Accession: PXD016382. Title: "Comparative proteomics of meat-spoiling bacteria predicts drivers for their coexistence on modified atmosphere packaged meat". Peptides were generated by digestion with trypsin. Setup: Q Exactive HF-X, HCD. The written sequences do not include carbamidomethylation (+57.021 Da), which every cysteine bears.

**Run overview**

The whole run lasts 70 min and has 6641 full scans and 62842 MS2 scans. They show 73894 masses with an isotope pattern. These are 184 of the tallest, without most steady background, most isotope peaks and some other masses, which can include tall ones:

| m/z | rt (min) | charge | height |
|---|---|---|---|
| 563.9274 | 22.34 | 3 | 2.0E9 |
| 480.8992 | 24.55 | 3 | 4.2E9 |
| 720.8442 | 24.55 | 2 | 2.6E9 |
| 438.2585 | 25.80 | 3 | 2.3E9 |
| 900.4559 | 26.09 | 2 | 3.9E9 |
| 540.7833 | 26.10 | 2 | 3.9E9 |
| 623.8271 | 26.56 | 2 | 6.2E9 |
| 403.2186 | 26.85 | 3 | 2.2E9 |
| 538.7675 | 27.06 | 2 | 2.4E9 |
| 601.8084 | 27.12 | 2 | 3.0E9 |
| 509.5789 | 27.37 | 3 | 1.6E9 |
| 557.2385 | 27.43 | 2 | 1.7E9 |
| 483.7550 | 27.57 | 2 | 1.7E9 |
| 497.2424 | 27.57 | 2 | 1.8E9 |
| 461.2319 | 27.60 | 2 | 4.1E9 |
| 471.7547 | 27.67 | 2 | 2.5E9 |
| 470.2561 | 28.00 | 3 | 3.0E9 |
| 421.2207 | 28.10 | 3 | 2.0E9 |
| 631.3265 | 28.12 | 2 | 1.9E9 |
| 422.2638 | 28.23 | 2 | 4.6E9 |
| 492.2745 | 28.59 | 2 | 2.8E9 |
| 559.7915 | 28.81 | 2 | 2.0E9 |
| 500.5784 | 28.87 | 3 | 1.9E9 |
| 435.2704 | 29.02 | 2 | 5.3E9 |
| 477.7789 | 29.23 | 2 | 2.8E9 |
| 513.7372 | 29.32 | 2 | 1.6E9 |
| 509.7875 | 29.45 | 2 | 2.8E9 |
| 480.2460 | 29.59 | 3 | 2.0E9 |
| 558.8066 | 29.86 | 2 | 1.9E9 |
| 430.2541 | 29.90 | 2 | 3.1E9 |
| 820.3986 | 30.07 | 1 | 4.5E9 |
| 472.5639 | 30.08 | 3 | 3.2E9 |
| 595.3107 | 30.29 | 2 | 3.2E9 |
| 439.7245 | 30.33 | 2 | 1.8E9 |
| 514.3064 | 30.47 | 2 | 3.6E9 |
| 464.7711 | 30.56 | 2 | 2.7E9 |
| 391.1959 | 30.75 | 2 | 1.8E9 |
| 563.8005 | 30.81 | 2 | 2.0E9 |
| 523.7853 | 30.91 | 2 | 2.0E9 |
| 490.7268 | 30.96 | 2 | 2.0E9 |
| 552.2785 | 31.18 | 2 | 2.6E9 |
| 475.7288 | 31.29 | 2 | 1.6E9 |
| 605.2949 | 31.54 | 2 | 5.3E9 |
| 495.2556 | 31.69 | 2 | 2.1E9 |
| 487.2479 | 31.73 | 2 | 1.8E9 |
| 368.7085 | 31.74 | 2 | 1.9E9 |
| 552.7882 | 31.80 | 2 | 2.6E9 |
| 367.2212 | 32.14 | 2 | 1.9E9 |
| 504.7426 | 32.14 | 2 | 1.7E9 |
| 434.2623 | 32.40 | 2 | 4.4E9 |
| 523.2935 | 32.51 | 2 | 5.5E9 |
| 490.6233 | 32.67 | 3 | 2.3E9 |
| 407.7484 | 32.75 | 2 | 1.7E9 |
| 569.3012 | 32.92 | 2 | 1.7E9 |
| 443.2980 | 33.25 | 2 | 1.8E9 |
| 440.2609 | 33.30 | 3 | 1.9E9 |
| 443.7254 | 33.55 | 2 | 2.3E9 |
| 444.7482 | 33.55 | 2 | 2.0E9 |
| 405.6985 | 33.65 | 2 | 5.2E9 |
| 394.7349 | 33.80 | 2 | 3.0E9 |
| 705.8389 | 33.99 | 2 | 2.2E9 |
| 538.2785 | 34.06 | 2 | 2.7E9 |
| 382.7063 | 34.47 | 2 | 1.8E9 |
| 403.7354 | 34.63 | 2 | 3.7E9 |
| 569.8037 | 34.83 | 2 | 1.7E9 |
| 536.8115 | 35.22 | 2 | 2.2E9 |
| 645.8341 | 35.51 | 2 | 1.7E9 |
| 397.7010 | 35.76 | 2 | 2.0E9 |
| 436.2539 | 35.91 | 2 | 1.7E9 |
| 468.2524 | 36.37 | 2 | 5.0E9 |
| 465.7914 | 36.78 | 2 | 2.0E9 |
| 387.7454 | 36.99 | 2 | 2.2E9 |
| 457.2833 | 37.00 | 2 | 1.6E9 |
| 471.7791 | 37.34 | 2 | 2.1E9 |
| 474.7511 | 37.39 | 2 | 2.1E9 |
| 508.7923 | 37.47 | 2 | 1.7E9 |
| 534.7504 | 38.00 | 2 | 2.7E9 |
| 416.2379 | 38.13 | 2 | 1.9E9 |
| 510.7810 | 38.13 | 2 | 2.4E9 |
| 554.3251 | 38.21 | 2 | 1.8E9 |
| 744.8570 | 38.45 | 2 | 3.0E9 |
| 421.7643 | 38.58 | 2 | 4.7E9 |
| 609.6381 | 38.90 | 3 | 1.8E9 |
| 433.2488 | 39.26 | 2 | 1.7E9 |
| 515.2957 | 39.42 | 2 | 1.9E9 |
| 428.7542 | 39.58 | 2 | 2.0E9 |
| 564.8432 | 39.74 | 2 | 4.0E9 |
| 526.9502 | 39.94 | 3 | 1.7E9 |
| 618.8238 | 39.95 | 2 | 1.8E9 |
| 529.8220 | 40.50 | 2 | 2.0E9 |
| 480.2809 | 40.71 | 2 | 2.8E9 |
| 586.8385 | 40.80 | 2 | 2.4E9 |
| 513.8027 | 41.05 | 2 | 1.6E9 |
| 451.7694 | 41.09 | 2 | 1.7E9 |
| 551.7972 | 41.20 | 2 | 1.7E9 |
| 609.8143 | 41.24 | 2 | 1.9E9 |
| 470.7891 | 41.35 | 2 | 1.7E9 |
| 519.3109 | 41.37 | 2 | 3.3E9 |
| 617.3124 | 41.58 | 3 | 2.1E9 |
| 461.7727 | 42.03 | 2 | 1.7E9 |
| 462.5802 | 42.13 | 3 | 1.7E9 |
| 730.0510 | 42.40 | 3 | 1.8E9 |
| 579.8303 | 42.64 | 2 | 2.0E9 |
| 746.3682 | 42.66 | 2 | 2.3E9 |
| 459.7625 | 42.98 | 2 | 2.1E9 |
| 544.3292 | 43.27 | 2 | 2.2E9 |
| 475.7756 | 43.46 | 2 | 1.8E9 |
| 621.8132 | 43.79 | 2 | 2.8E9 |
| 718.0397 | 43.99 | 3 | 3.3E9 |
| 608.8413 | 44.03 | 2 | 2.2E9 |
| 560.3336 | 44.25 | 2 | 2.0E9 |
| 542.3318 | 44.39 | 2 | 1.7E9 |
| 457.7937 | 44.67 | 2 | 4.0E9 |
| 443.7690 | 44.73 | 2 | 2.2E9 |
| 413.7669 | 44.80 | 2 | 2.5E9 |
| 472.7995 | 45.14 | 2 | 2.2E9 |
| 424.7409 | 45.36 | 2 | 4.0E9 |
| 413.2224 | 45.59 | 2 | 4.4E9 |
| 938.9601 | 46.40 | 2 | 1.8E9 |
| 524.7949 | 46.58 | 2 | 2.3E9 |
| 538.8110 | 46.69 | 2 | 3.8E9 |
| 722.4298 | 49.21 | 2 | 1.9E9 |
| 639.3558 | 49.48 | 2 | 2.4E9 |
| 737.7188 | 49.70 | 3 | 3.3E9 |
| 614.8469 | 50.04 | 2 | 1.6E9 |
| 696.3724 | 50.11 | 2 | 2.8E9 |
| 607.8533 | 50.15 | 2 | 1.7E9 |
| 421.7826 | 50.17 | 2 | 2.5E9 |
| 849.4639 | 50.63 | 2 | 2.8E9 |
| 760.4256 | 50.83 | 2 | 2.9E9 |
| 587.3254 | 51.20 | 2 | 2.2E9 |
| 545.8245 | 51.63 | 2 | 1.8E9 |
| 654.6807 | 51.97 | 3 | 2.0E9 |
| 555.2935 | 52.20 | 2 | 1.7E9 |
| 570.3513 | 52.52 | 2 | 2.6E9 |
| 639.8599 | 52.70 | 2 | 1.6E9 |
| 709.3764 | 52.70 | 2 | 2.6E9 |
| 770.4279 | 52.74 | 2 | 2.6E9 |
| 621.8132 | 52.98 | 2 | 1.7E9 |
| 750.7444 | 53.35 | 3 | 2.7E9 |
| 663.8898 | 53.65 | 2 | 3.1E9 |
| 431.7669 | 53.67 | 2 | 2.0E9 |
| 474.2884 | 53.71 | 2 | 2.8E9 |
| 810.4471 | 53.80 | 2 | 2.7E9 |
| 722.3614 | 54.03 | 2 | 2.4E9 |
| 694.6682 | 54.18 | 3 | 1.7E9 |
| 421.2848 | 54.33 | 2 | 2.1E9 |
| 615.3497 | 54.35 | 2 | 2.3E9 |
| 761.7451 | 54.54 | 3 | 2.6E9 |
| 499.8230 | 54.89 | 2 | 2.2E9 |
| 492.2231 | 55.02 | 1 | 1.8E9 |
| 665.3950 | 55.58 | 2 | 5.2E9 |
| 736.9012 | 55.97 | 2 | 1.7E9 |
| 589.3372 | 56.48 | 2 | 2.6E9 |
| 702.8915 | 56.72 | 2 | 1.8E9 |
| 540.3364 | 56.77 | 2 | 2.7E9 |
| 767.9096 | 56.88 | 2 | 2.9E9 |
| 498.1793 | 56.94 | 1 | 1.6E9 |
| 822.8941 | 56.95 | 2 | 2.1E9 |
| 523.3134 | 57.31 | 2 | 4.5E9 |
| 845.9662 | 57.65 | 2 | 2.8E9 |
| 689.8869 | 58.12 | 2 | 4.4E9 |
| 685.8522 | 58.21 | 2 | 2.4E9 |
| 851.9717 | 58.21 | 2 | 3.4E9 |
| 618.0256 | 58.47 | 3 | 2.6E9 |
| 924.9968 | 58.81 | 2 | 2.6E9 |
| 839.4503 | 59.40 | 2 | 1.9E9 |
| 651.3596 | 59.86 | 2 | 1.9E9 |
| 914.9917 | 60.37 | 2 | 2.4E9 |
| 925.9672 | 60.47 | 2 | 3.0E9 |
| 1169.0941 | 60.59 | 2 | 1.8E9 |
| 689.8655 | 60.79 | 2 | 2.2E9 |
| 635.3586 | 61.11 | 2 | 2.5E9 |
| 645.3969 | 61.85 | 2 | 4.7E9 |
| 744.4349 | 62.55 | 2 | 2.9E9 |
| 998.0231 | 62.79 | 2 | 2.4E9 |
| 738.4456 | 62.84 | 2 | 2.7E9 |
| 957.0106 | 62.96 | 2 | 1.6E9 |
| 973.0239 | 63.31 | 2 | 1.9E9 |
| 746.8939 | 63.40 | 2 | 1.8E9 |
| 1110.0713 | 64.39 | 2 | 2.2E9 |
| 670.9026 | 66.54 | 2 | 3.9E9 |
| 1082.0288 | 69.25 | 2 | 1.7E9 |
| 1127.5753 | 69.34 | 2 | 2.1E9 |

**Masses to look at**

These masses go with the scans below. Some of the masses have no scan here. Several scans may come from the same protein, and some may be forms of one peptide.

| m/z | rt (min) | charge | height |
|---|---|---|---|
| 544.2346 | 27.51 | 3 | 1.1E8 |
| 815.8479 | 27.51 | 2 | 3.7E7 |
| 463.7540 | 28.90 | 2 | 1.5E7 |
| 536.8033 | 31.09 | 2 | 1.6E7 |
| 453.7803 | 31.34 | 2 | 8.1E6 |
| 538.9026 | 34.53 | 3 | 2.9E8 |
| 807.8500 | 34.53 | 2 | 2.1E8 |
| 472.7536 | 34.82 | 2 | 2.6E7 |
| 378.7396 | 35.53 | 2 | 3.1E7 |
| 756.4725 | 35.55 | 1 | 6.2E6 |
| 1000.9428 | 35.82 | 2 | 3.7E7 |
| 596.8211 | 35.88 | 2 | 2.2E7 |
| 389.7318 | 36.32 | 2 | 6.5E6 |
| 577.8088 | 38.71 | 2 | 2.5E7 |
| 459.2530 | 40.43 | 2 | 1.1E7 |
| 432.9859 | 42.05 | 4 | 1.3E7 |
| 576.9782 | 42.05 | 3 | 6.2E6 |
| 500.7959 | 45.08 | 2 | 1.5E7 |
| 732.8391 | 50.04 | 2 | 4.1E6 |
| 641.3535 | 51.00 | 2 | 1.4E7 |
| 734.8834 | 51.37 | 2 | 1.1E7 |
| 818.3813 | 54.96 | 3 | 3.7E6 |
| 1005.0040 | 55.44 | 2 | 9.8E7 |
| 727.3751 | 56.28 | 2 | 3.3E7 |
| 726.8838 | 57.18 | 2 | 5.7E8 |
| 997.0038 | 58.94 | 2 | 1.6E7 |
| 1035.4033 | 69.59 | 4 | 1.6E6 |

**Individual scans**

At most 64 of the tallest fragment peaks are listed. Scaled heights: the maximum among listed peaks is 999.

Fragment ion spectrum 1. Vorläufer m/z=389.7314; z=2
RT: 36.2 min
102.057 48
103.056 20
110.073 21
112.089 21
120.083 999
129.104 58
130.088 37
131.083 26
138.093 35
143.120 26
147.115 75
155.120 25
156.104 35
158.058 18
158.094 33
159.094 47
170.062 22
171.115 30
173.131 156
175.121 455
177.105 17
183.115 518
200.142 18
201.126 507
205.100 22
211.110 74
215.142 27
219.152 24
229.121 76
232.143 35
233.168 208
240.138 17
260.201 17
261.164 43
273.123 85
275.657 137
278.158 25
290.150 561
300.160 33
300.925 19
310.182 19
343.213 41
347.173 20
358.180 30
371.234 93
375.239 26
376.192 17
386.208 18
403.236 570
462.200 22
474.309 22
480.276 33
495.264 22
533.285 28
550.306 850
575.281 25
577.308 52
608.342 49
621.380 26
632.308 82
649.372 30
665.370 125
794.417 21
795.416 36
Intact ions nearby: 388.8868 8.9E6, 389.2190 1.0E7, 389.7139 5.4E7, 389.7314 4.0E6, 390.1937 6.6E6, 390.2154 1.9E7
Candidate: IGLANYK
P(correct): 0.90
Protein: MurR/RpiR family transcriptional regulator (RAK27_00140, A0AAW9K3Z1)
Identified fragments: 129.10 is y1-H2O; 130.09 is y1-NH3; 143.12 is a2; 147.12 is y1; 171.12 is b2; 310.18 is y2; 495.26 is y4; 608.34 is y5; 665.37 is y6

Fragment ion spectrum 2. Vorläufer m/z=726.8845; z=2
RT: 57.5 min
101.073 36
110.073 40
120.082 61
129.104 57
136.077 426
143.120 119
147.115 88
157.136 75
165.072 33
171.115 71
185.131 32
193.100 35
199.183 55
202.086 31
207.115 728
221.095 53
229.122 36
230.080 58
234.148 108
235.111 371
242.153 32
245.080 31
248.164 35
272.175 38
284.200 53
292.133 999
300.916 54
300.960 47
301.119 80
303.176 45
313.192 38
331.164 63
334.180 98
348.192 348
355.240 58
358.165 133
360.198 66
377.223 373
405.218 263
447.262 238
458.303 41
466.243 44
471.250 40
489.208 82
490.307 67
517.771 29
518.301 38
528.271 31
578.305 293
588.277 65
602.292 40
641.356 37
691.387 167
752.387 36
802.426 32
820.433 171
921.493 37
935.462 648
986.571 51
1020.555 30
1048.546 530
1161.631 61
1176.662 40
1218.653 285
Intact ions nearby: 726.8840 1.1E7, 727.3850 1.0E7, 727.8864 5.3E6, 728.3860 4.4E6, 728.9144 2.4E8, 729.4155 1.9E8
Candidate: AYGLIDEIMVNSK
P(correct): 0.99
Protein: ATP-dependent Clp protease proteolytic subunit (clpP, A0AAW9JQK9)
Identified fragments: 129.10 is y1-H2O; 136.08 is immonium Y; 143.12 is internal-GL-CO; 147.12 is y1; 171.12 is internal-GL; 193.10 is internal-YG-CO; 202.09 is internal-NS; 207.12 is a2; 221.10 is internal-YG; 229.12 is internal-ID; 234.15 is y2; 235.11 is b2; 245.08 is internal-DE; 284.20 is internal-GLI; 292.13 is b3; 331.16 is y3-NH3; 334.18 is internal-YGL; 348.19 is y3; 358.17 is internal-IDE; 377.22 is a4; 405.22 is b4; 447.26 is y4; 471.25 is internal-LIDE; 489.21 is internal-DEIM; 490.31 is a5; 518.30 is b5; 578.31 is y5; 691.39 is y6; 802.43 is y7-H2O; 820.43 is y7; 935.46 is y8; 1048.55 is y9; 1161.63 is y10; 1218.65 is y11

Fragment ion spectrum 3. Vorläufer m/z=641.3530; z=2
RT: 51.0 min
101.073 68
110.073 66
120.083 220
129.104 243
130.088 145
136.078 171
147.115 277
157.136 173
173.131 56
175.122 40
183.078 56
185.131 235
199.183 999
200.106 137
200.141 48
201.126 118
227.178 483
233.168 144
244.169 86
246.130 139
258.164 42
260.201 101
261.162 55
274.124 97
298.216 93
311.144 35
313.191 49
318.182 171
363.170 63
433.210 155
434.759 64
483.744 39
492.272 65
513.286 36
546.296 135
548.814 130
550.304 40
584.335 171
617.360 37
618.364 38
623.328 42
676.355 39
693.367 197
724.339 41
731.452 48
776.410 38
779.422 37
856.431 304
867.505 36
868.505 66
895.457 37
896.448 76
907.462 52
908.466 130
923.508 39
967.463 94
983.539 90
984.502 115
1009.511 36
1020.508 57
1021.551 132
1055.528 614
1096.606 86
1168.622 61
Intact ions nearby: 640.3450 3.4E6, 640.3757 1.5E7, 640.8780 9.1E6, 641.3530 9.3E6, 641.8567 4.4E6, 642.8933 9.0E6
Candidate: IIAQYFLDGNK
P(correct): 0.99
Protein: MurR/RpiR family transcriptional regulator (RAK27_00140, A0AAW9K3Z1)
Identified fragments: 101.07 is immonium Q; 120.08 is immonium F; 129.10 is y1-H2O; 130.09 is y1-NH3; 136.08 is immonium Y; 147.12 is y1; 199.18 is a2; 200.11 is internal-AQ; 227.18 is b2; 261.16 is y2; 298.22 is b3; 311.14 is internal-YF; 313.19 is internal-IAQ; 318.18 is y3; 363.17 is internal-AQY; 433.21 is y4; 483.74 is y8-H2O++; 546.30 is y5; 693.37 is y6; 856.43 is y7; 967.46 is y8-NH3; 1021.55 is b9; 1055.53 is y9; 1168.62 is y10
Likely co-fragmented peptide: IALDHIDEIIK [z=2] - 185.13 is b2; 260.20 is y2; 550.30 is b5; 617.36 is y5; 867.51 is y7; 907.46 is b8

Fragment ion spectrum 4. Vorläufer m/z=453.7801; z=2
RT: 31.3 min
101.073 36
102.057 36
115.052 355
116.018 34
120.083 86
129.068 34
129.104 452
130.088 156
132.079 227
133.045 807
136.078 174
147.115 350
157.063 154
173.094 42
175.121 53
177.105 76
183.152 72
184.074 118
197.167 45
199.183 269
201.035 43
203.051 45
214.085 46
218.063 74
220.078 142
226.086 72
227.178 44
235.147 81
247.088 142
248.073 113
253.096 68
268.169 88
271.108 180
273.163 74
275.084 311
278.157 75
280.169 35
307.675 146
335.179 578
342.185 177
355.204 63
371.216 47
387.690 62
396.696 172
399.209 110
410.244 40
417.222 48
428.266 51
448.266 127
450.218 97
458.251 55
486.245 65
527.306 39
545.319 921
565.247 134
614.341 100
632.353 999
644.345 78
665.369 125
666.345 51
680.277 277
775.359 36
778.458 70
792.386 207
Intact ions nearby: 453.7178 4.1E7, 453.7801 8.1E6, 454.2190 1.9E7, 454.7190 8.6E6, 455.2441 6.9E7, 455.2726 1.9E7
Candidate: no reliable match

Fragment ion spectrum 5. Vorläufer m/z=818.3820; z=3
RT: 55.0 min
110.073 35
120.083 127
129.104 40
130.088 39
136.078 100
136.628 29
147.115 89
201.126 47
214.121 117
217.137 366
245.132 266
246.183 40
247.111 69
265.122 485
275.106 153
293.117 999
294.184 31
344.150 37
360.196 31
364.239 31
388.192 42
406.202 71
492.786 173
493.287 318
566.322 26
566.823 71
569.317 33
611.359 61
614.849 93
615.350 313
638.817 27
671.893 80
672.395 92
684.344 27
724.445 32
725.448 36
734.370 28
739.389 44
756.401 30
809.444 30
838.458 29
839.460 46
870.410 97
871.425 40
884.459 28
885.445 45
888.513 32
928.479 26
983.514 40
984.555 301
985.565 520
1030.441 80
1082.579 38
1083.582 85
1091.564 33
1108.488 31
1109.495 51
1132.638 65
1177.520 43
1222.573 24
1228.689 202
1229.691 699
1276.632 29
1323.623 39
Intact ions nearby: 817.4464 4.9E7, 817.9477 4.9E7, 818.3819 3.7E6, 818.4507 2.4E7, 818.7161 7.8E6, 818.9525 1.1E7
Candidate: IIHYWGTGYNAFCGEDFQFK
P(correct): 0.90
Protein: MurR/RpiR family transcriptional regulator (RAK27_00140, A0AAW9K3Z1)
Identified fragments: 110.07 is immonium H; 120.08 is immonium F; 129.10 is y1-H2O; 130.09 is y1-NH3; 136.08 is immonium Y; 147.12 is y1; 294.18 is y2; 364.24 is b3; 569.32 is y4; 638.82 is b11++; 684.34 is y5; 870.41 is y7; 928.48 is b8; 1030.44 is y8; 1177.52 is y9; 1276.63 is b11

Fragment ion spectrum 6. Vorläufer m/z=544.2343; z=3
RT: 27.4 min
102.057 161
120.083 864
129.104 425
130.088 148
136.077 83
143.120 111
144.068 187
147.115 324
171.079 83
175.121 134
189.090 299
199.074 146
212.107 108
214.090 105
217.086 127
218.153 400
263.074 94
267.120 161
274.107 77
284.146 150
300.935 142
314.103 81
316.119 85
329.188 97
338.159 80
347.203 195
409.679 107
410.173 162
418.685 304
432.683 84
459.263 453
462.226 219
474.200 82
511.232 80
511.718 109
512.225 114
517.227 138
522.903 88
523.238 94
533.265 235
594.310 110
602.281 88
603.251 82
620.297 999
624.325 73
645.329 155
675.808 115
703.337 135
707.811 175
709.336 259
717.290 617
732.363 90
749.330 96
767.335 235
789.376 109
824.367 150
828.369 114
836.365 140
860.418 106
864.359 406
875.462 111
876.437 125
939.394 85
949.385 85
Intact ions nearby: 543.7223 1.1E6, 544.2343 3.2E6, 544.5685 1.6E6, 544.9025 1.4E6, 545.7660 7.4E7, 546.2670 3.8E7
Candidate: DTDRDNFM(ox)SADEAK
P(correct): 0.99
Protein: ATP-dependent Clp protease proteolytic subunit (clpP, A0AAW9JQK9)
Identified fragments: 102.06 is immonium E; 120.08 is immonium F; 129.10 is y1-H2O; 130.09 is y1-NH3; 147.12 is y1; 189.09 is a2; 199.07 is b2-H2O; 217.09 is b2; 218.15 is y2; 274.11 is internal-SAD; 314.10 is b3-H2O; 316.12 is internal-ADE; 329.19 is y3-H2O; 432.68 is b7++; 462.23 is y4; 522.90 is p-CH4SO+++; 523.24 is p-CH4SO+++ isotope; 533.27 is y5; 602.28 is y6-H2O; 603.25 is b5; 620.30 is y6; 675.81 is y12-CH4SO++; 703.34 is y7-CH4SO; 707.81 is y12++; 717.29 is b6; 749.33 is y13-H2O++; 767.34 is y7; 836.37 is a7; 864.36 is b7

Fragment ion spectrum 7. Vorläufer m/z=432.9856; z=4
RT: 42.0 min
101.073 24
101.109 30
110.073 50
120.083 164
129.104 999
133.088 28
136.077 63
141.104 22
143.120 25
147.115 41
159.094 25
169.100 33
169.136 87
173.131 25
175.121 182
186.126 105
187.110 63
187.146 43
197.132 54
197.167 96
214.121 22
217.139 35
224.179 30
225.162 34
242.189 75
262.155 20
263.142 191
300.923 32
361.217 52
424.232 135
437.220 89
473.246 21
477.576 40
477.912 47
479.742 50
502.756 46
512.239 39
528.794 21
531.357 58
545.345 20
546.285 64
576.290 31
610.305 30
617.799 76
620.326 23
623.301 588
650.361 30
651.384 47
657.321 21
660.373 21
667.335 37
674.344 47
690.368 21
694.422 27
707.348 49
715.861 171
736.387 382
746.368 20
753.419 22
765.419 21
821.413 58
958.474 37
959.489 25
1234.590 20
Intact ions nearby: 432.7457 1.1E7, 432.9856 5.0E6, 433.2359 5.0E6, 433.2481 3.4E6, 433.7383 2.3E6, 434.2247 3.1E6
Candidate: IGKPVFEHFQGQWR
P(correct): 0.99
Protein: DUF4828 domain-containing protein (RAK27_01815, A0AAW9K0U6)
Identified fragments: 101.07 is immonium Q; 101.11 is immonium K; 110.07 is immonium H; 120.08 is immonium F; 141.10 is b3-H2O++; 143.12 is a2; 159.09 is immonium W; 175.12 is y1; 473.25 is internal-PVFE; 477.58 is y11+++; 477.91 is y11+++ isotope; 479.74 is y7++; 546.29 is y4; 610.31 is internal-PVFEH; 617.80 is y9++; 657.32 is y5-NH3; 667.34 is y10++; 674.34 is y5; 707.35 is y11-NH3++; 715.86 is y11++; 821.41 is y6; 958.47 is y7; 1234.59 is y9

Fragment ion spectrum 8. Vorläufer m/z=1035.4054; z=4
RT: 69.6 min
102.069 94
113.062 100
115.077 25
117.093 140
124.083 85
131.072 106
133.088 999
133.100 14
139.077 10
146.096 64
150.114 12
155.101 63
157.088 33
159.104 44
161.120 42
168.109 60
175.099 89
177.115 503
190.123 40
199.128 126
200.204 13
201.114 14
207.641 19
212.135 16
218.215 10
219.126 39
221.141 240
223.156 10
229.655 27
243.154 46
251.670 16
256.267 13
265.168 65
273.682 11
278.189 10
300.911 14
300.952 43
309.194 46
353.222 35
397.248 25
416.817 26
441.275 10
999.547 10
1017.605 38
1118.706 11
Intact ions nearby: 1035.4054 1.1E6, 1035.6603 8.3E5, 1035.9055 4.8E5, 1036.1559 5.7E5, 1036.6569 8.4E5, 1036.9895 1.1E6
Candidate: not identified

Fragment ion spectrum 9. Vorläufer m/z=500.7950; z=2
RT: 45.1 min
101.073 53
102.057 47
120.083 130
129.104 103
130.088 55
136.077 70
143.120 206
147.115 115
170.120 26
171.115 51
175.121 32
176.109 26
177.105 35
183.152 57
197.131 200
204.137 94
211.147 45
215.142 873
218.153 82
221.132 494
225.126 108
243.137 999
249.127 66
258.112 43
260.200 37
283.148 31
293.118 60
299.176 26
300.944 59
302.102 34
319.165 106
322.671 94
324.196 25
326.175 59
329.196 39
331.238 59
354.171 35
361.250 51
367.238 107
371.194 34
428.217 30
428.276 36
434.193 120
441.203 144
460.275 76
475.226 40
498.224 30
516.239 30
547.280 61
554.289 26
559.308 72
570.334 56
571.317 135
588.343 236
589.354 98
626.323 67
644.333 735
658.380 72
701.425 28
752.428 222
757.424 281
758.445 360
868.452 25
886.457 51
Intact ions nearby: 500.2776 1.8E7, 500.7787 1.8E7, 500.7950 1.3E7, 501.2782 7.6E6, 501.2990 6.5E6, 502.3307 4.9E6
Candidate: ELGIQELAK
P(correct): 0.98
Protein: MurR/RpiR family transcriptional regulator (RAK27_00140, A0AAW9K3Z1)
Identified fragments: 101.07 is immonium Q; 102.06 is a1; 129.10 is y1-H2O; 130.09 is y1-NH3; 143.12 is internal-LG-CO; 147.12 is y1; 171.12 is internal-LG; 215.14 is a2; 218.15 is y2; 225.13 is b2-H2O; 243.14 is b2; 258.11 is internal-QE; 299.18 is internal-GIQ; 331.24 is y3; 371.19 is internal-IQE; 428.22 is internal-GIQE; 570.33 is y5-H2O; 571.32 is y5-NH3; 588.34 is y5; 701.43 is y6; 758.45 is y7
Likely co-fragmented peptide: IEIPLDDGK [z=2] - 204.14 is y2; 319.17 is y3; 434.19 is y4; 547.28 is y5; 644.33 is y6; 886.46 is y8

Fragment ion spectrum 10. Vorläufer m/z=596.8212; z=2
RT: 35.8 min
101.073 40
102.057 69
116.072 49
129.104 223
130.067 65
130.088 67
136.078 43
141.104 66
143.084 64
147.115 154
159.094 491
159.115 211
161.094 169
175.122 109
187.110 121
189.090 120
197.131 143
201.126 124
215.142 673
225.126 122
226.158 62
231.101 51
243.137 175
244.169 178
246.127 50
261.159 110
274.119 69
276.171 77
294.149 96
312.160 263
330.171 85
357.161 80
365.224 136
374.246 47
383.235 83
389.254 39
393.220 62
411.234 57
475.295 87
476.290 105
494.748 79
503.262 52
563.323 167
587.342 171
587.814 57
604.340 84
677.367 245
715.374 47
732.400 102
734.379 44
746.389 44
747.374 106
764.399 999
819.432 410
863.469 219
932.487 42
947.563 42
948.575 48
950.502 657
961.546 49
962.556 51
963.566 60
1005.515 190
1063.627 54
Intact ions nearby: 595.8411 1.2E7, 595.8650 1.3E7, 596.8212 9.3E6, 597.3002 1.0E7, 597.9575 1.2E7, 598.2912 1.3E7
Candidate: ELSVSNSSITR
P(correct): 0.99
Protein: MurR/RpiR family transcriptional regulator (RAK27_00140, A0AAW9K3Z1)
Identified fragments: 102.06 is a1; 159.12 is internal-SV-CO; 175.12 is y1; 187.11 is internal-SV; 201.13 is internal-LS; 215.14 is a2; 225.13 is b2-H2O; 243.14 is b2; 276.17 is y2; 312.16 is b3-H2O; 330.17 is b3; 389.25 is y3; 476.29 is y4; 563.32 is y5; 587.81 is p-H2O++; 677.37 is y6; 746.39 is y7-H2O; 747.37 is y7-NH3; 764.40 is y7; 863.47 is y8; 932.49 is y9-H2O; 950.50 is y9
Likely co-fragmented peptide: TSWSQETLNK [z=2] - 147.12 is y1; 189.09 is b2; 261.16 is y2; 374.25 is y3; 475.30 is y4; 604.34 is y5; 732.40 is y6; 819.43 is y7; 1005.52 is y8

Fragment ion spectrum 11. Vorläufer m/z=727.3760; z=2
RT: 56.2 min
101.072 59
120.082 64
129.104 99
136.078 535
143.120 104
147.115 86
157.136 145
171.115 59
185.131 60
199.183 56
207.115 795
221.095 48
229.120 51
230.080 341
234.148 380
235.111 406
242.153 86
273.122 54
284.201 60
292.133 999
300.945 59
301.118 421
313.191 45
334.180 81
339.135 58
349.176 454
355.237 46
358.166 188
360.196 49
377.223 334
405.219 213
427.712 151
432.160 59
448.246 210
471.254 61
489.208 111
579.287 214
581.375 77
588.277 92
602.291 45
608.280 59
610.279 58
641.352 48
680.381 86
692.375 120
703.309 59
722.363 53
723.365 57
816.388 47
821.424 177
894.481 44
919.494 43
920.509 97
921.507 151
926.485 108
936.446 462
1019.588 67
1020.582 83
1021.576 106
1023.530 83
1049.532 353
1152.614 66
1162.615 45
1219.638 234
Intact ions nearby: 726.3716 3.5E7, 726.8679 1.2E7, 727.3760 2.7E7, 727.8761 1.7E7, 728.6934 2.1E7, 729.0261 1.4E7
Compared with scan 2, this peptide measures about 0.98 Da heavier. The peaks in common include scan 2's b2, b3, b4, y1 and y2. Moved by the same mass: scan 2's y3 to 349.18, y4 to 448.25, y5 to 579.29, y6 to 692.38, y7 to 821.42.
Candidate: AYGLIDEIMVN(deam)SK
P(correct): 0.99
Protein: ATP-dependent Clp protease proteolytic subunit (clpP, A0AAW9JQK9)
Identified fragments: 129.10 is y1-H2O; 136.08 is immonium Y; 143.12 is internal-GL-CO; 147.12 is y1; 171.12 is internal-GL; 207.12 is a2; 221.10 is internal-YG; 229.12 is internal-ID; 234.15 is y2; 235.11 is b2; 284.20 is internal-GLI; 292.13 is b3; 334.18 is internal-YGL; 349.18 is y3; 358.17 is internal-IDE; 377.22 is a4; 405.22 is b4; 448.25 is y4; 471.25 is internal-LIDE; 489.21 is internal-DEIM; 579.29 is y5; 692.38 is y6; 821.42 is y7; 936.45 is y8; 1049.53 is y9; 1162.62 is y10; 1219.64 is y11

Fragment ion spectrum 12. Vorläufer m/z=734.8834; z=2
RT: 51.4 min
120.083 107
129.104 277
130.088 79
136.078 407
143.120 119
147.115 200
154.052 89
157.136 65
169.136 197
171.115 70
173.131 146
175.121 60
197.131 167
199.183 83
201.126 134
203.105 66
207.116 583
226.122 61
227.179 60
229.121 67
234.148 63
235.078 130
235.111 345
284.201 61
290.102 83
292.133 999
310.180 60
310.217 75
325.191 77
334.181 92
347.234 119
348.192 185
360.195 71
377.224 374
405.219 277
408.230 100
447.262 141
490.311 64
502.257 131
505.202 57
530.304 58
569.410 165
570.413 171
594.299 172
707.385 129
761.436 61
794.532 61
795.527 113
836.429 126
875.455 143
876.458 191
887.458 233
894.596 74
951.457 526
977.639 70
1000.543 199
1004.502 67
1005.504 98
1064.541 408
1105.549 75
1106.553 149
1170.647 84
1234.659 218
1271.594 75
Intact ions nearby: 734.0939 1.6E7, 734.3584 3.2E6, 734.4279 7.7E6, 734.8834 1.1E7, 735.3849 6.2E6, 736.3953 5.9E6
Relative to scan 2, this peptide measures about 16.00 Da heavier. The peaks in common include scan 2's b2, b3, b4, y1, y2, y3 and y4. Shifted by that mass: scan 2's y5 to 594.30, y6 to 707.39, y7 to 836.43, y8 to 951.46, y9 to 1064.54.
Candidate: AYGLIDEIM(ox)VNSK
P(correct): 0.99
Protein: ATP-dependent Clp protease proteolytic subunit (clpP, A0AAW9JQK9)
Identified fragments: 129.10 is y1-H2O; 130.09 is y1-NH3; 136.08 is immonium Y; 143.12 is internal-GL-CO; 147.12 is y1; 171.12 is internal-GL; 199.18 is internal-LI-CO; 201.13 is internal-ID-CO; 207.12 is a2; 227.18 is internal-LI; 229.12 is internal-ID; 234.15 is y2; 235.11 is b2; 284.20 is internal-GLI; 292.13 is b3; 334.18 is internal-YGL; 348.19 is y3; 377.22 is a4; 405.22 is b4; 447.26 is y4; 505.20 is internal-DEIM(ox); 530.30 is y5-CH4SO; 594.30 is y5; 707.39 is y6; 836.43 is y7; 875.46 is b8; 887.46 is y8-CH4SO; 951.46 is y8; 1000.54 is y9-CH4SO; 1064.54 is y9; 1170.65 is y11-CH4SO; 1234.66 is y11

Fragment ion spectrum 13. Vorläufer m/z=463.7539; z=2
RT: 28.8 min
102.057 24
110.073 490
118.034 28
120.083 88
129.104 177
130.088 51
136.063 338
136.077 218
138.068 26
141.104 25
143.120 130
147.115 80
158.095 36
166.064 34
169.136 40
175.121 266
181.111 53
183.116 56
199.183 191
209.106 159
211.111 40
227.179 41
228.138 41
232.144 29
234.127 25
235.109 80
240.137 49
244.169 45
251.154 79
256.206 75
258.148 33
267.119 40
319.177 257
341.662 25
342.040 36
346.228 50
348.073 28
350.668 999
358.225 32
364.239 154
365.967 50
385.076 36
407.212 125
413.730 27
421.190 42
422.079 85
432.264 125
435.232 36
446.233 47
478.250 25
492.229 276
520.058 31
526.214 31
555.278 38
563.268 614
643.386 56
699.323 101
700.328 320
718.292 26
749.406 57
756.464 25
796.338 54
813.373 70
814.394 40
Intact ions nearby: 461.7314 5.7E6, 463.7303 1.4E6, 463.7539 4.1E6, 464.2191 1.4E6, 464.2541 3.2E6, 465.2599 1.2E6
Candidate: IIHATDQ(deam)K
P(correct): 0.95
Protein: DUF4828 domain-containing protein (RAK27_01815, A0AAW9K0U6)
Identified fragments: 110.07 is immonium H; 129.10 is y1-H2O; 130.09 is y1-NH3; 147.12 is y1; 181.11 is internal-HA-CO; 199.18 is a2; 209.11 is internal-HA; 227.18 is b2; 251.15 is internal-IH; 258.15 is y2-H2O; 341.66 is y6-H2O++; 346.23 is b3-H2O; 350.67 is y6++; 364.24 is b3; 407.21 is y7++; 492.23 is y4; 563.27 is y5; 700.33 is y6

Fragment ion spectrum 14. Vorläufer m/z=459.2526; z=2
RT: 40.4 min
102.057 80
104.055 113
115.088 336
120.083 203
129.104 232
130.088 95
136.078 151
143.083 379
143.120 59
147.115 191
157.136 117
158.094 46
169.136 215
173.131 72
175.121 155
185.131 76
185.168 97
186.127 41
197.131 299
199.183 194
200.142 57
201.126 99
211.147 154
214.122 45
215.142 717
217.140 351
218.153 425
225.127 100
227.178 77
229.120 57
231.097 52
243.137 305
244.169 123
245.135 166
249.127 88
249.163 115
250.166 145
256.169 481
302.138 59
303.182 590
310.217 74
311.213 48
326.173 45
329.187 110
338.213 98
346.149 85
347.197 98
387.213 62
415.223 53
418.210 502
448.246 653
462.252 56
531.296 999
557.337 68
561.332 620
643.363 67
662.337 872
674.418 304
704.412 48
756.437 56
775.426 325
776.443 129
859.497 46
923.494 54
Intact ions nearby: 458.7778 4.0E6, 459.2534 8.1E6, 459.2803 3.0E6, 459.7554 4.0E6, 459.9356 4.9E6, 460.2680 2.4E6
Candidate: AALMIDAGR
P(correct): 0.99
Protein: MurR/RpiR family transcriptional regulator (RAK27_00140, A0AAW9K3Z1)
Identified fragments: 104.06 is immonium M; 115.09 is a2; 143.08 is b2; 158.09 is y1-NH3; 175.12 is y1; 256.17 is b3; 303.18 is y3; 387.21 is b4; 415.22 is y8-NH3++; 418.21 is y4; 531.30 is y5; 662.34 is y6; 775.43 is y7

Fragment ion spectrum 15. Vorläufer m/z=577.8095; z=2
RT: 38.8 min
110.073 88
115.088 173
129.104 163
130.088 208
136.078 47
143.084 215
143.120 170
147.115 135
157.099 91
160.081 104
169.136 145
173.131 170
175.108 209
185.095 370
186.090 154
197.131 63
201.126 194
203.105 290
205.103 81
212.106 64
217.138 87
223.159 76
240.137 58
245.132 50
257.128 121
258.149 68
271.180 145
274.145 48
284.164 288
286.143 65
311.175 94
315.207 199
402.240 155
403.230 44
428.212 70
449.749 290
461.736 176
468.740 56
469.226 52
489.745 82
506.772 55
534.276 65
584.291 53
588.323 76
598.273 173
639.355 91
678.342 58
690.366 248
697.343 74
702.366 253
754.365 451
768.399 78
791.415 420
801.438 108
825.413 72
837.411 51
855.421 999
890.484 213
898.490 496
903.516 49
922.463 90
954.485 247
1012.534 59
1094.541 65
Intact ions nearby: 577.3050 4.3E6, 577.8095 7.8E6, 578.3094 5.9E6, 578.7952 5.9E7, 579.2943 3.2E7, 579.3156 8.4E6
Candidate: AANPVNWSPAK
P(correct): 0.99
Protein: SEC-C metal-binding domain-containing protein (RAK27_07635, A0AAW9JY25)
Identified fragments: 115.09 is a2; 129.10 is y1-H2O; 130.09 is y1-NH3; 143.08 is b2; 147.12 is y1; 201.13 is y2-NH3; 257.13 is b3; 311.18 is internal-NPV; 315.21 is y3; 402.24 is y4; 449.75 is y8++; 506.77 is y9++; 584.29 is internal-PVNWS; 588.32 is y5; 702.37 is y6; 801.44 is y7; 898.49 is y8; 1012.53 is y9

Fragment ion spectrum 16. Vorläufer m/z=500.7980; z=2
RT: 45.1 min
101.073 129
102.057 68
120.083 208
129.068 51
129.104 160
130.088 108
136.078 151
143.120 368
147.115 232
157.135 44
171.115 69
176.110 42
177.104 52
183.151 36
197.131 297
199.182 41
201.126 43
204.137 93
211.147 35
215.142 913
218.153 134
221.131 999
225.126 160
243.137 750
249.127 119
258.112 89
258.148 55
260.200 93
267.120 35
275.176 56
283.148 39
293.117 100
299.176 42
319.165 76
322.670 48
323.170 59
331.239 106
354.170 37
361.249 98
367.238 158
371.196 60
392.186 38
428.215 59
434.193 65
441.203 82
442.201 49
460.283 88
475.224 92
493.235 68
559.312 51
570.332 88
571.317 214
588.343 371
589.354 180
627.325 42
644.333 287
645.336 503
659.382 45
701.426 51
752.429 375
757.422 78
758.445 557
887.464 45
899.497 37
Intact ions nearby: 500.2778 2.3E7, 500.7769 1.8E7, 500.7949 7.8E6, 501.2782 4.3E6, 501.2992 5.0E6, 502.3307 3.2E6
The same precursor as scan 9 and at about the same time. Recurring here: that scan's b2, y1, y2, y3, y5, y6 and y7.
Candidate: ELGIQELAK
P(correct): 0.90
Protein: MurR/RpiR family transcriptional regulator (RAK27_00140, A0AAW9K3Z1)
Identified fragments: 101.07 is immonium Q; 102.06 is a1; 129.10 is y1-H2O; 130.09 is y1-NH3; 147.12 is y1; 201.13 is y2-NH3; 215.14 is a2; 218.15 is y2; 225.13 is b2-H2O; 243.14 is b2; 299.18 is internal-GIQ; 331.24 is y3; 371.20 is internal-IQE; 460.28 is y4; 570.33 is y5-H2O; 571.32 is y5-NH3; 588.34 is y5; 701.43 is y6; 758.45 is y7

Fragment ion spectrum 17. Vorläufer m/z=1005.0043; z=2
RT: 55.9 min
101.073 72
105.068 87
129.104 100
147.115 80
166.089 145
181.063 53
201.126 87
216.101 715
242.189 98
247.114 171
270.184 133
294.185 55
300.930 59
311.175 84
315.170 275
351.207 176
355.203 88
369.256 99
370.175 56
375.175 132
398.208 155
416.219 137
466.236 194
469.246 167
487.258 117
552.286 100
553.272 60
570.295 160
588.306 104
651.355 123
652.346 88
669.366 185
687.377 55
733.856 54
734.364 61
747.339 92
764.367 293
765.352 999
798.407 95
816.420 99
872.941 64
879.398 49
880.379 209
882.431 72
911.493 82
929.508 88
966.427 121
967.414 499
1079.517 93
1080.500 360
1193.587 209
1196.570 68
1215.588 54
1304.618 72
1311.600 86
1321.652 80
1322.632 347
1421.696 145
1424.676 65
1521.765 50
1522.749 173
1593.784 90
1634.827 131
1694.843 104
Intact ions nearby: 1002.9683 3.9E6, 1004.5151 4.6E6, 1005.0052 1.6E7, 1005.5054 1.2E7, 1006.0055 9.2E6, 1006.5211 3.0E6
Candidate: VM(ox)QPILDWQTEFEQTK
P(correct): 0.90
Protein: SEC-C metal-binding domain-containing protein (RAK27_07635, A0AAW9JY25)
Identified fragments: 101.07 is immonium Q; 129.10 is y1-H2O; 147.12 is y1; 247.11 is b2; 311.18 is b3-CH4SO; 375.18 is b3; 487.26 is y4-H2O; 872.94 is y14-H2O++; 882.43 is y7; 1196.57 is y9; 1311.60 is y10; 1424.68 is y11; 1634.83 is y13
Likely co-fragmented peptide: SQVTATVELLSDPSDNGFK [z=2] - 216.10 is b2; 294.19 is y2; 315.17 is b3; 351.21 is y3; 416.22 is b4; 588.31 is b6; 687.38 is b7; 764.37 is y7; 816.42 is b8; 879.40 is y8; 929.51 is b9; 966.43 is y9; 1079.52 is y10; 1321.65 is y12; 1521.77 is y14

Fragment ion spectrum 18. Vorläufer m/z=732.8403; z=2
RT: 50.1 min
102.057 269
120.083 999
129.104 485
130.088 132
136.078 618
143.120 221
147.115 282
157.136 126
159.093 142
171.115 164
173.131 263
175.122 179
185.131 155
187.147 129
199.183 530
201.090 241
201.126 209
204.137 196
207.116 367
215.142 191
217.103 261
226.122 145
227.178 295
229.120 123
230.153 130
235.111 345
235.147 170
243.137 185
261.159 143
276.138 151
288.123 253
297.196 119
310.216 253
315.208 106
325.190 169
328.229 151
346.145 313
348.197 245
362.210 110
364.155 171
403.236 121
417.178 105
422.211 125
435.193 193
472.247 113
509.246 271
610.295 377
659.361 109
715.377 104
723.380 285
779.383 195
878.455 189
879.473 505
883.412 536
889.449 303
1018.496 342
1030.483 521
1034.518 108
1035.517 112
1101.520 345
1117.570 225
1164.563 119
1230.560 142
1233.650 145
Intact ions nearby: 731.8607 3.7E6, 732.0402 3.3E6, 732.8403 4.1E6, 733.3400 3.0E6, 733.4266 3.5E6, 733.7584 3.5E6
Candidate: FSEAFCLTSSMGK
P(correct): 0.99
Protein: MurR/RpiR family transcriptional regulator (RAK27_00140, A0AAW9K3Z1)
Identified fragments: 102.06 is immonium E; 120.08 is immonium F; 129.10 is y1-H2O; 130.09 is y1-NH3; 147.12 is y1; 204.14 is y2; 207.12 is a2; 217.10 is b2-H2O; 235.11 is b2; 288.12 is internal-SEA; 346.15 is b3-H2O; 364.16 is b3; 417.18 is b4-H2O; 422.21 is y4; 435.19 is b4; 509.25 is y5; 610.30 is y6; 723.38 is y7; 883.41 is y8; 1030.48 is y9; 1101.52 is y10; 1230.56 is y11

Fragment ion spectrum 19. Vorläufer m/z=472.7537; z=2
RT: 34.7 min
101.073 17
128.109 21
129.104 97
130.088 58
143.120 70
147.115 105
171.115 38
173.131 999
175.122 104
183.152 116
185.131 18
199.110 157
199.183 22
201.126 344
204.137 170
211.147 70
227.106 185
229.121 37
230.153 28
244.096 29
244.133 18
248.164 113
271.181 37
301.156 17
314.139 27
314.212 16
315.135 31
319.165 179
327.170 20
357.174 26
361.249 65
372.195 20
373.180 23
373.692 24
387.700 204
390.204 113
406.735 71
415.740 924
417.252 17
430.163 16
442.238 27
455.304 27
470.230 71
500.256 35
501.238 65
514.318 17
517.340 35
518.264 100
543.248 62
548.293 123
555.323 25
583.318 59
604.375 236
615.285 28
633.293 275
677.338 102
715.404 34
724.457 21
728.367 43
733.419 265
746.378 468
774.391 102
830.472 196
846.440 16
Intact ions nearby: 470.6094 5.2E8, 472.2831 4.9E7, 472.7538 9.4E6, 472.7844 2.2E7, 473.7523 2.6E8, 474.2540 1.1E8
Candidate: VAPEMIER
P(correct): 0.90
Protein: SEC-C metal-binding domain-containing protein (RAK27_07635, A0AAW9JY25)
Identified fragments: 143.12 is a2; 171.12 is b2; 175.12 is y1; 387.70 is y6++; 417.25 is y3; 548.29 is y4; 677.34 is y5; 774.39 is y6
Likely co-fragmented peptide: LPESGVITK [z=2] - 147.12 is y1; 211.15 is b2; 248.16 is y2; 361.25 is y3; 517.34 is y5; 583.32 is b6; 604.38 is y6; 733.42 is y7; 830.47 is y8

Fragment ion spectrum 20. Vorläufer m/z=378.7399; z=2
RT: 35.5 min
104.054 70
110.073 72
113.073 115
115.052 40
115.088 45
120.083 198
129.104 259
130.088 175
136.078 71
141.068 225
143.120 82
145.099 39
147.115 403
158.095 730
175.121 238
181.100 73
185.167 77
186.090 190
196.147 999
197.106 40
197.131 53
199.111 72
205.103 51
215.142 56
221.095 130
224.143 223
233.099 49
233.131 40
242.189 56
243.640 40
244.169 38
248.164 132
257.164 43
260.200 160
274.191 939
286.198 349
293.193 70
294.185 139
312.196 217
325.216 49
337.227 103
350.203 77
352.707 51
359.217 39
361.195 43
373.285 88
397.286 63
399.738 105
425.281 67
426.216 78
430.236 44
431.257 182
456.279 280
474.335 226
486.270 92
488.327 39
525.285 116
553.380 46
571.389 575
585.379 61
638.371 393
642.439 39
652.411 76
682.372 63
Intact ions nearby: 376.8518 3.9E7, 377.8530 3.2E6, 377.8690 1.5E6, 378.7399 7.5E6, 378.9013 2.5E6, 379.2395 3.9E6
Candidate: NAPTLLK
P(correct): 0.99
Protein: SEC-C metal-binding domain-containing protein (RAK27_07635, A0AAW9JY25)
Identified fragments: 129.10 is y1-H2O; 130.09 is y1-NH3; 147.12 is y1; 158.10 is a2; 186.09 is b2; 242.19 is y2-H2O; 260.20 is y2; 286.20 is y5++; 294.19 is internal-PTL-H2O; 312.20 is internal-PTL; 373.29 is y3; 425.28 is internal-PTLL; 474.34 is y4; 553.38 is y5-H2O; 571.39 is y5

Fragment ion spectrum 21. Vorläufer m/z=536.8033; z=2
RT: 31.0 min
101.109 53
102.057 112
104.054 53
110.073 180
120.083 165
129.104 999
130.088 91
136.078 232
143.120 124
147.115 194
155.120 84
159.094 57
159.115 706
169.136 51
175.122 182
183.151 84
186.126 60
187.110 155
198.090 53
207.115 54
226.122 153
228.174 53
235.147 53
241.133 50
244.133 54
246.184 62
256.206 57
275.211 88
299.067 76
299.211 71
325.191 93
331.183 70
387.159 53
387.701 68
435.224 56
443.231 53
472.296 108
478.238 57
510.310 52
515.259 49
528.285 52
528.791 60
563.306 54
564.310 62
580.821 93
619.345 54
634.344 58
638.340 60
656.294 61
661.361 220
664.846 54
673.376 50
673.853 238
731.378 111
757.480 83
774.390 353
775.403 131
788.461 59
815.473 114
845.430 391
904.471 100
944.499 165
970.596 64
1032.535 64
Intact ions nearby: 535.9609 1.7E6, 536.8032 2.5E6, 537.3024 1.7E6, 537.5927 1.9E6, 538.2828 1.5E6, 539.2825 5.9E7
Compared with scan 19, this peptide measures about 128.10 Da heavier. Shared peaks include scan 19's y1, y6 and y6++. Shifted by that mass: that scan's b2 to 299.21 (b3 here).
Candidate: KVAPEMIER
P(correct): 0.98
Protein: SEC-C metal-binding domain-containing protein (RAK27_07635, A0AAW9JY25)
Identified fragments: 101.11 is a1; 102.06 is immonium E; 104.05 is immonium M; 175.12 is y1; 228.17 is b2; 299.21 is b3; 387.70 is y6++; 528.29 is p-NH3++; 528.79 is p-NH3++ isotope; 638.34 is b6-H2O; 774.39 is y6; 845.43 is y7; 944.50 is y8

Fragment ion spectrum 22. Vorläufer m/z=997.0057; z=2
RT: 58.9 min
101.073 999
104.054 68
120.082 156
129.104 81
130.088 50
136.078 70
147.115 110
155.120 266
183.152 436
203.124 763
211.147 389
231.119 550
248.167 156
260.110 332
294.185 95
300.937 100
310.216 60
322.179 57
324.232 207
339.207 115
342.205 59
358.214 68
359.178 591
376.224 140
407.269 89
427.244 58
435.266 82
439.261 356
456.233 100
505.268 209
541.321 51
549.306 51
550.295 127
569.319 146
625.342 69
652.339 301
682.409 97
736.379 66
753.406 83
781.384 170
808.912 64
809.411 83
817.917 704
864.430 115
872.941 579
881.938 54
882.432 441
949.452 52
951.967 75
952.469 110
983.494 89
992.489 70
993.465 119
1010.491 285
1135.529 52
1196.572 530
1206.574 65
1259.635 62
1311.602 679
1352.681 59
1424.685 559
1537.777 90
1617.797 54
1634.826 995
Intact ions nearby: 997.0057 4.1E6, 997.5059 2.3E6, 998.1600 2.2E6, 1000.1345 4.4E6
Relative to scan 17, the neutral mass is about 16.00 Da lighter. The peaks in common include that scan's y1, y7, y9, y10, y11 and y13. Moved by the same mass: scan 17's b2 to 231.12, b3 to 359.18.
Candidate: VMQPILDWQTEFEQTK
P(correct): 0.99
Protein: SEC-C metal-binding domain-containing protein (RAK27_07635, A0AAW9JY25)
Identified fragments: 101.07 is immonium Q; 104.05 is immonium M; 120.08 is immonium F; 129.10 is y1-H2O; 130.09 is y1-NH3; 147.12 is y1; 183.15 is internal-PI-CO; 203.12 is a2; 211.15 is internal-PI; 231.12 is b2; 260.11 is internal-MQ; 324.23 is internal-PIL; 339.21 is internal-QPI; 342.21 is internal-ILD; 358.21 is y3-H2O; 359.18 is b3; 376.22 is y3; 439.26 is internal-PILD; 456.23 is b4; 505.27 is y4; 541.32 is a5; 569.32 is b5; 625.34 is internal-PILDW; 652.34 is y5; 682.41 is b6; 753.41 is internal-PILDWQ; 781.38 is y6; 808.91 is y13-H2O++; 809.41 is y13-NH3++; 817.92 is y13++; 872.94 is y14-H2O++; 882.43 is y7; 992.49 is y8-H2O; 993.47 is y8-NH3; 1010.49 is y8; 1196.57 is y9; 1311.60 is y10; 1424.69 is y11; 1537.78 is y12; 1617.80 is y13-NH3; 1634.83 is y13

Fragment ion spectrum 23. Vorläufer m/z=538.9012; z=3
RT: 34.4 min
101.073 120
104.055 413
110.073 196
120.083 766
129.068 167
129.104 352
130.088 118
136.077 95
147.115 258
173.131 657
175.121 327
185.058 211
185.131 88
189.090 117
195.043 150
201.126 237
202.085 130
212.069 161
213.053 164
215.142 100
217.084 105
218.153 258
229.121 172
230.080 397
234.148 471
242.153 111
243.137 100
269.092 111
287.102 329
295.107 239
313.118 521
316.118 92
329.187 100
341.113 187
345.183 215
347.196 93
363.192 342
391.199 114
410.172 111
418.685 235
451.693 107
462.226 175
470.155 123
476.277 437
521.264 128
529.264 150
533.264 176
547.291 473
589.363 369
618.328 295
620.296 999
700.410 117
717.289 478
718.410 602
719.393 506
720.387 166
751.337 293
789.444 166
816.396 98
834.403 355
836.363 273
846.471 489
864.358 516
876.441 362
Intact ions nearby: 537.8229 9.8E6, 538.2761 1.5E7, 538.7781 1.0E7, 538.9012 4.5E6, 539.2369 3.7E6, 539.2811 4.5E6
Against scan 6, the neutral mass is about 16.00 Da lighter. Recurring here: scan 6's b2, b6, b7, y1, y2, y4, y5 and y6. Moved by the same mass: scan 6's y7 to 751.34.
Candidate: DTDRDNFMSADEAK
P(correct): 0.99
Protein: ATP-dependent Clp protease proteolytic subunit (clpP, A0AAW9JQK9)
Identified fragments: 104.06 is immonium M; 120.08 is immonium F; 129.10 is y1-H2O; 130.09 is y1-NH3; 147.12 is y1; 189.09 is a2; 201.13 is y2-NH3; 217.08 is b2; 218.15 is y2; 316.12 is internal-ADE; 329.19 is y3-H2O; 347.20 is y3; 462.23 is y4; 533.26 is y5; 620.30 is y6; 717.29 is b6; 751.34 is y7; 836.36 is a7; 864.36 is b7
Likely co-fragmented peptide: GALDTAGVTDR [z=2] - 129.07 is b2; 175.12 is y1; 242.15 is b3; 391.20 is y3; 547.29 is y5; 618.33 is y6; 834.40 is y8

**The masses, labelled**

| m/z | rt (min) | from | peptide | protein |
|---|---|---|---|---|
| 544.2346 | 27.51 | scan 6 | DTDRDNFM(ox)SADEAK | clpP |
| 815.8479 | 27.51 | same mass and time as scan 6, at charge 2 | DTDRDNFM(ox)SADEAK | clpP |
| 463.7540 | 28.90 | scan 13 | IIHATDQ(deam)K | DUF4828 domain-containing protein (A0AAW9K0U6) |
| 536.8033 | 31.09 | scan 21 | KVAPEMIER | SEC-C metal-binding domain-containing protein (A0AAW9JY25) |
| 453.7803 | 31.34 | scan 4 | not assigned | - |
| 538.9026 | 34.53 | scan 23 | DTDRDNFMSADEAK | clpP |
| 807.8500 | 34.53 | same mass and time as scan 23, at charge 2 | DTDRDNFMSADEAK | clpP |
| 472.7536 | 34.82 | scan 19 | VAPEMIER | SEC-C metal-binding domain-containing protein (A0AAW9JY25) |
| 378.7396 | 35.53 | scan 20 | NAPTLLK | SEC-C metal-binding domain-containing protein (A0AAW9JY25) |
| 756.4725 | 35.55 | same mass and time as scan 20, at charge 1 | NAPTLLK | SEC-C metal-binding domain-containing protein (A0AAW9JY25) |
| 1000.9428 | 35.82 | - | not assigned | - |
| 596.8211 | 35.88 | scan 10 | ELSVSNSSITR | MurR/RpiR family transcriptional regulator (A0AAW9K3Z1) |
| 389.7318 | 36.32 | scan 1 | IGLANYK | MurR/RpiR family transcriptional regulator (A0AAW9K3Z1) |
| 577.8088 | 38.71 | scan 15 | AANPVNWSPAK | SEC-C metal-binding domain-containing protein (A0AAW9JY25) |
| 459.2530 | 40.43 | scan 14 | AALMIDAGR | MurR/RpiR family transcriptional regulator (A0AAW9K3Z1) |
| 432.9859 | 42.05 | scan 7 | IGKPVFEHFQGQWR | DUF4828 domain-containing protein (A0AAW9K0U6) |
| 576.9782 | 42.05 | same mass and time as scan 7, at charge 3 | IGKPVFEHFQGQWR | DUF4828 domain-containing protein (A0AAW9K0U6) |
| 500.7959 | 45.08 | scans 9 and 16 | ELGIQELAK | MurR/RpiR family transcriptional regulator (A0AAW9K3Z1) |
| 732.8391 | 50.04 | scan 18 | FSEAFCLTSSMGK | MurR/RpiR family transcriptional regulator (A0AAW9K3Z1) |
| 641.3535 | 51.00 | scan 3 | IIAQYFLDGNK | MurR/RpiR family transcriptional regulator (A0AAW9K3Z1) |
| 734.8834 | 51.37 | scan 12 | AYGLIDEIM(ox)VNSK | clpP |
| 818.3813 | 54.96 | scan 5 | IIHYWGTGYNAFCGEDFQFK | MurR/RpiR family transcriptional regulator (A0AAW9K3Z1) |
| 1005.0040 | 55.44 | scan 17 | VM(ox)QPILDWQTEFEQTK | SEC-C metal-binding domain-containing protein (A0AAW9JY25) |
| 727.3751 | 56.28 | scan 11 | AYGLIDEIMVN(deam)SK | clpP |
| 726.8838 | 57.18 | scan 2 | AYGLIDEIMVNSK | clpP |
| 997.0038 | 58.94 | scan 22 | VMQPILDWQTEFEQTK | SEC-C metal-binding domain-containing protein (A0AAW9JY25) |
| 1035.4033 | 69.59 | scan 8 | not assigned | - |

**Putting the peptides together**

- Scans 1, 3, 5, 9, 10, 14, 16 and 18: 7 peptides of MurR/RpiR family transcriptional regulator (RAK27_00140, A0AAW9K3Z1). These scans cover residues 22-52, 57-63, 110-138 and 208-220 of its 265 residues.
- Scans 2, 6, 11, 12 and 23: 2 peptides of ATP-dependent Clp protease proteolytic subunit (clpP, A0AAW9JQK9). These scans cover residues 168-194 of its 198 residues.
- Scans 7 and 13: 2 peptides of DUF4828 domain-containing protein (RAK27_01815, A0AAW9K0U6). These scans cover residues 35-48 and 79-86 of its 131 residues.
- Scans 15, 17, 19, 20, 21 and 22: 5 peptides of SEC-C metal-binding domain-containing protein (RAK27_07635, A0AAW9JY25). These scans cover residues 12-27, 108-114 and 118-137 of its 201 residues.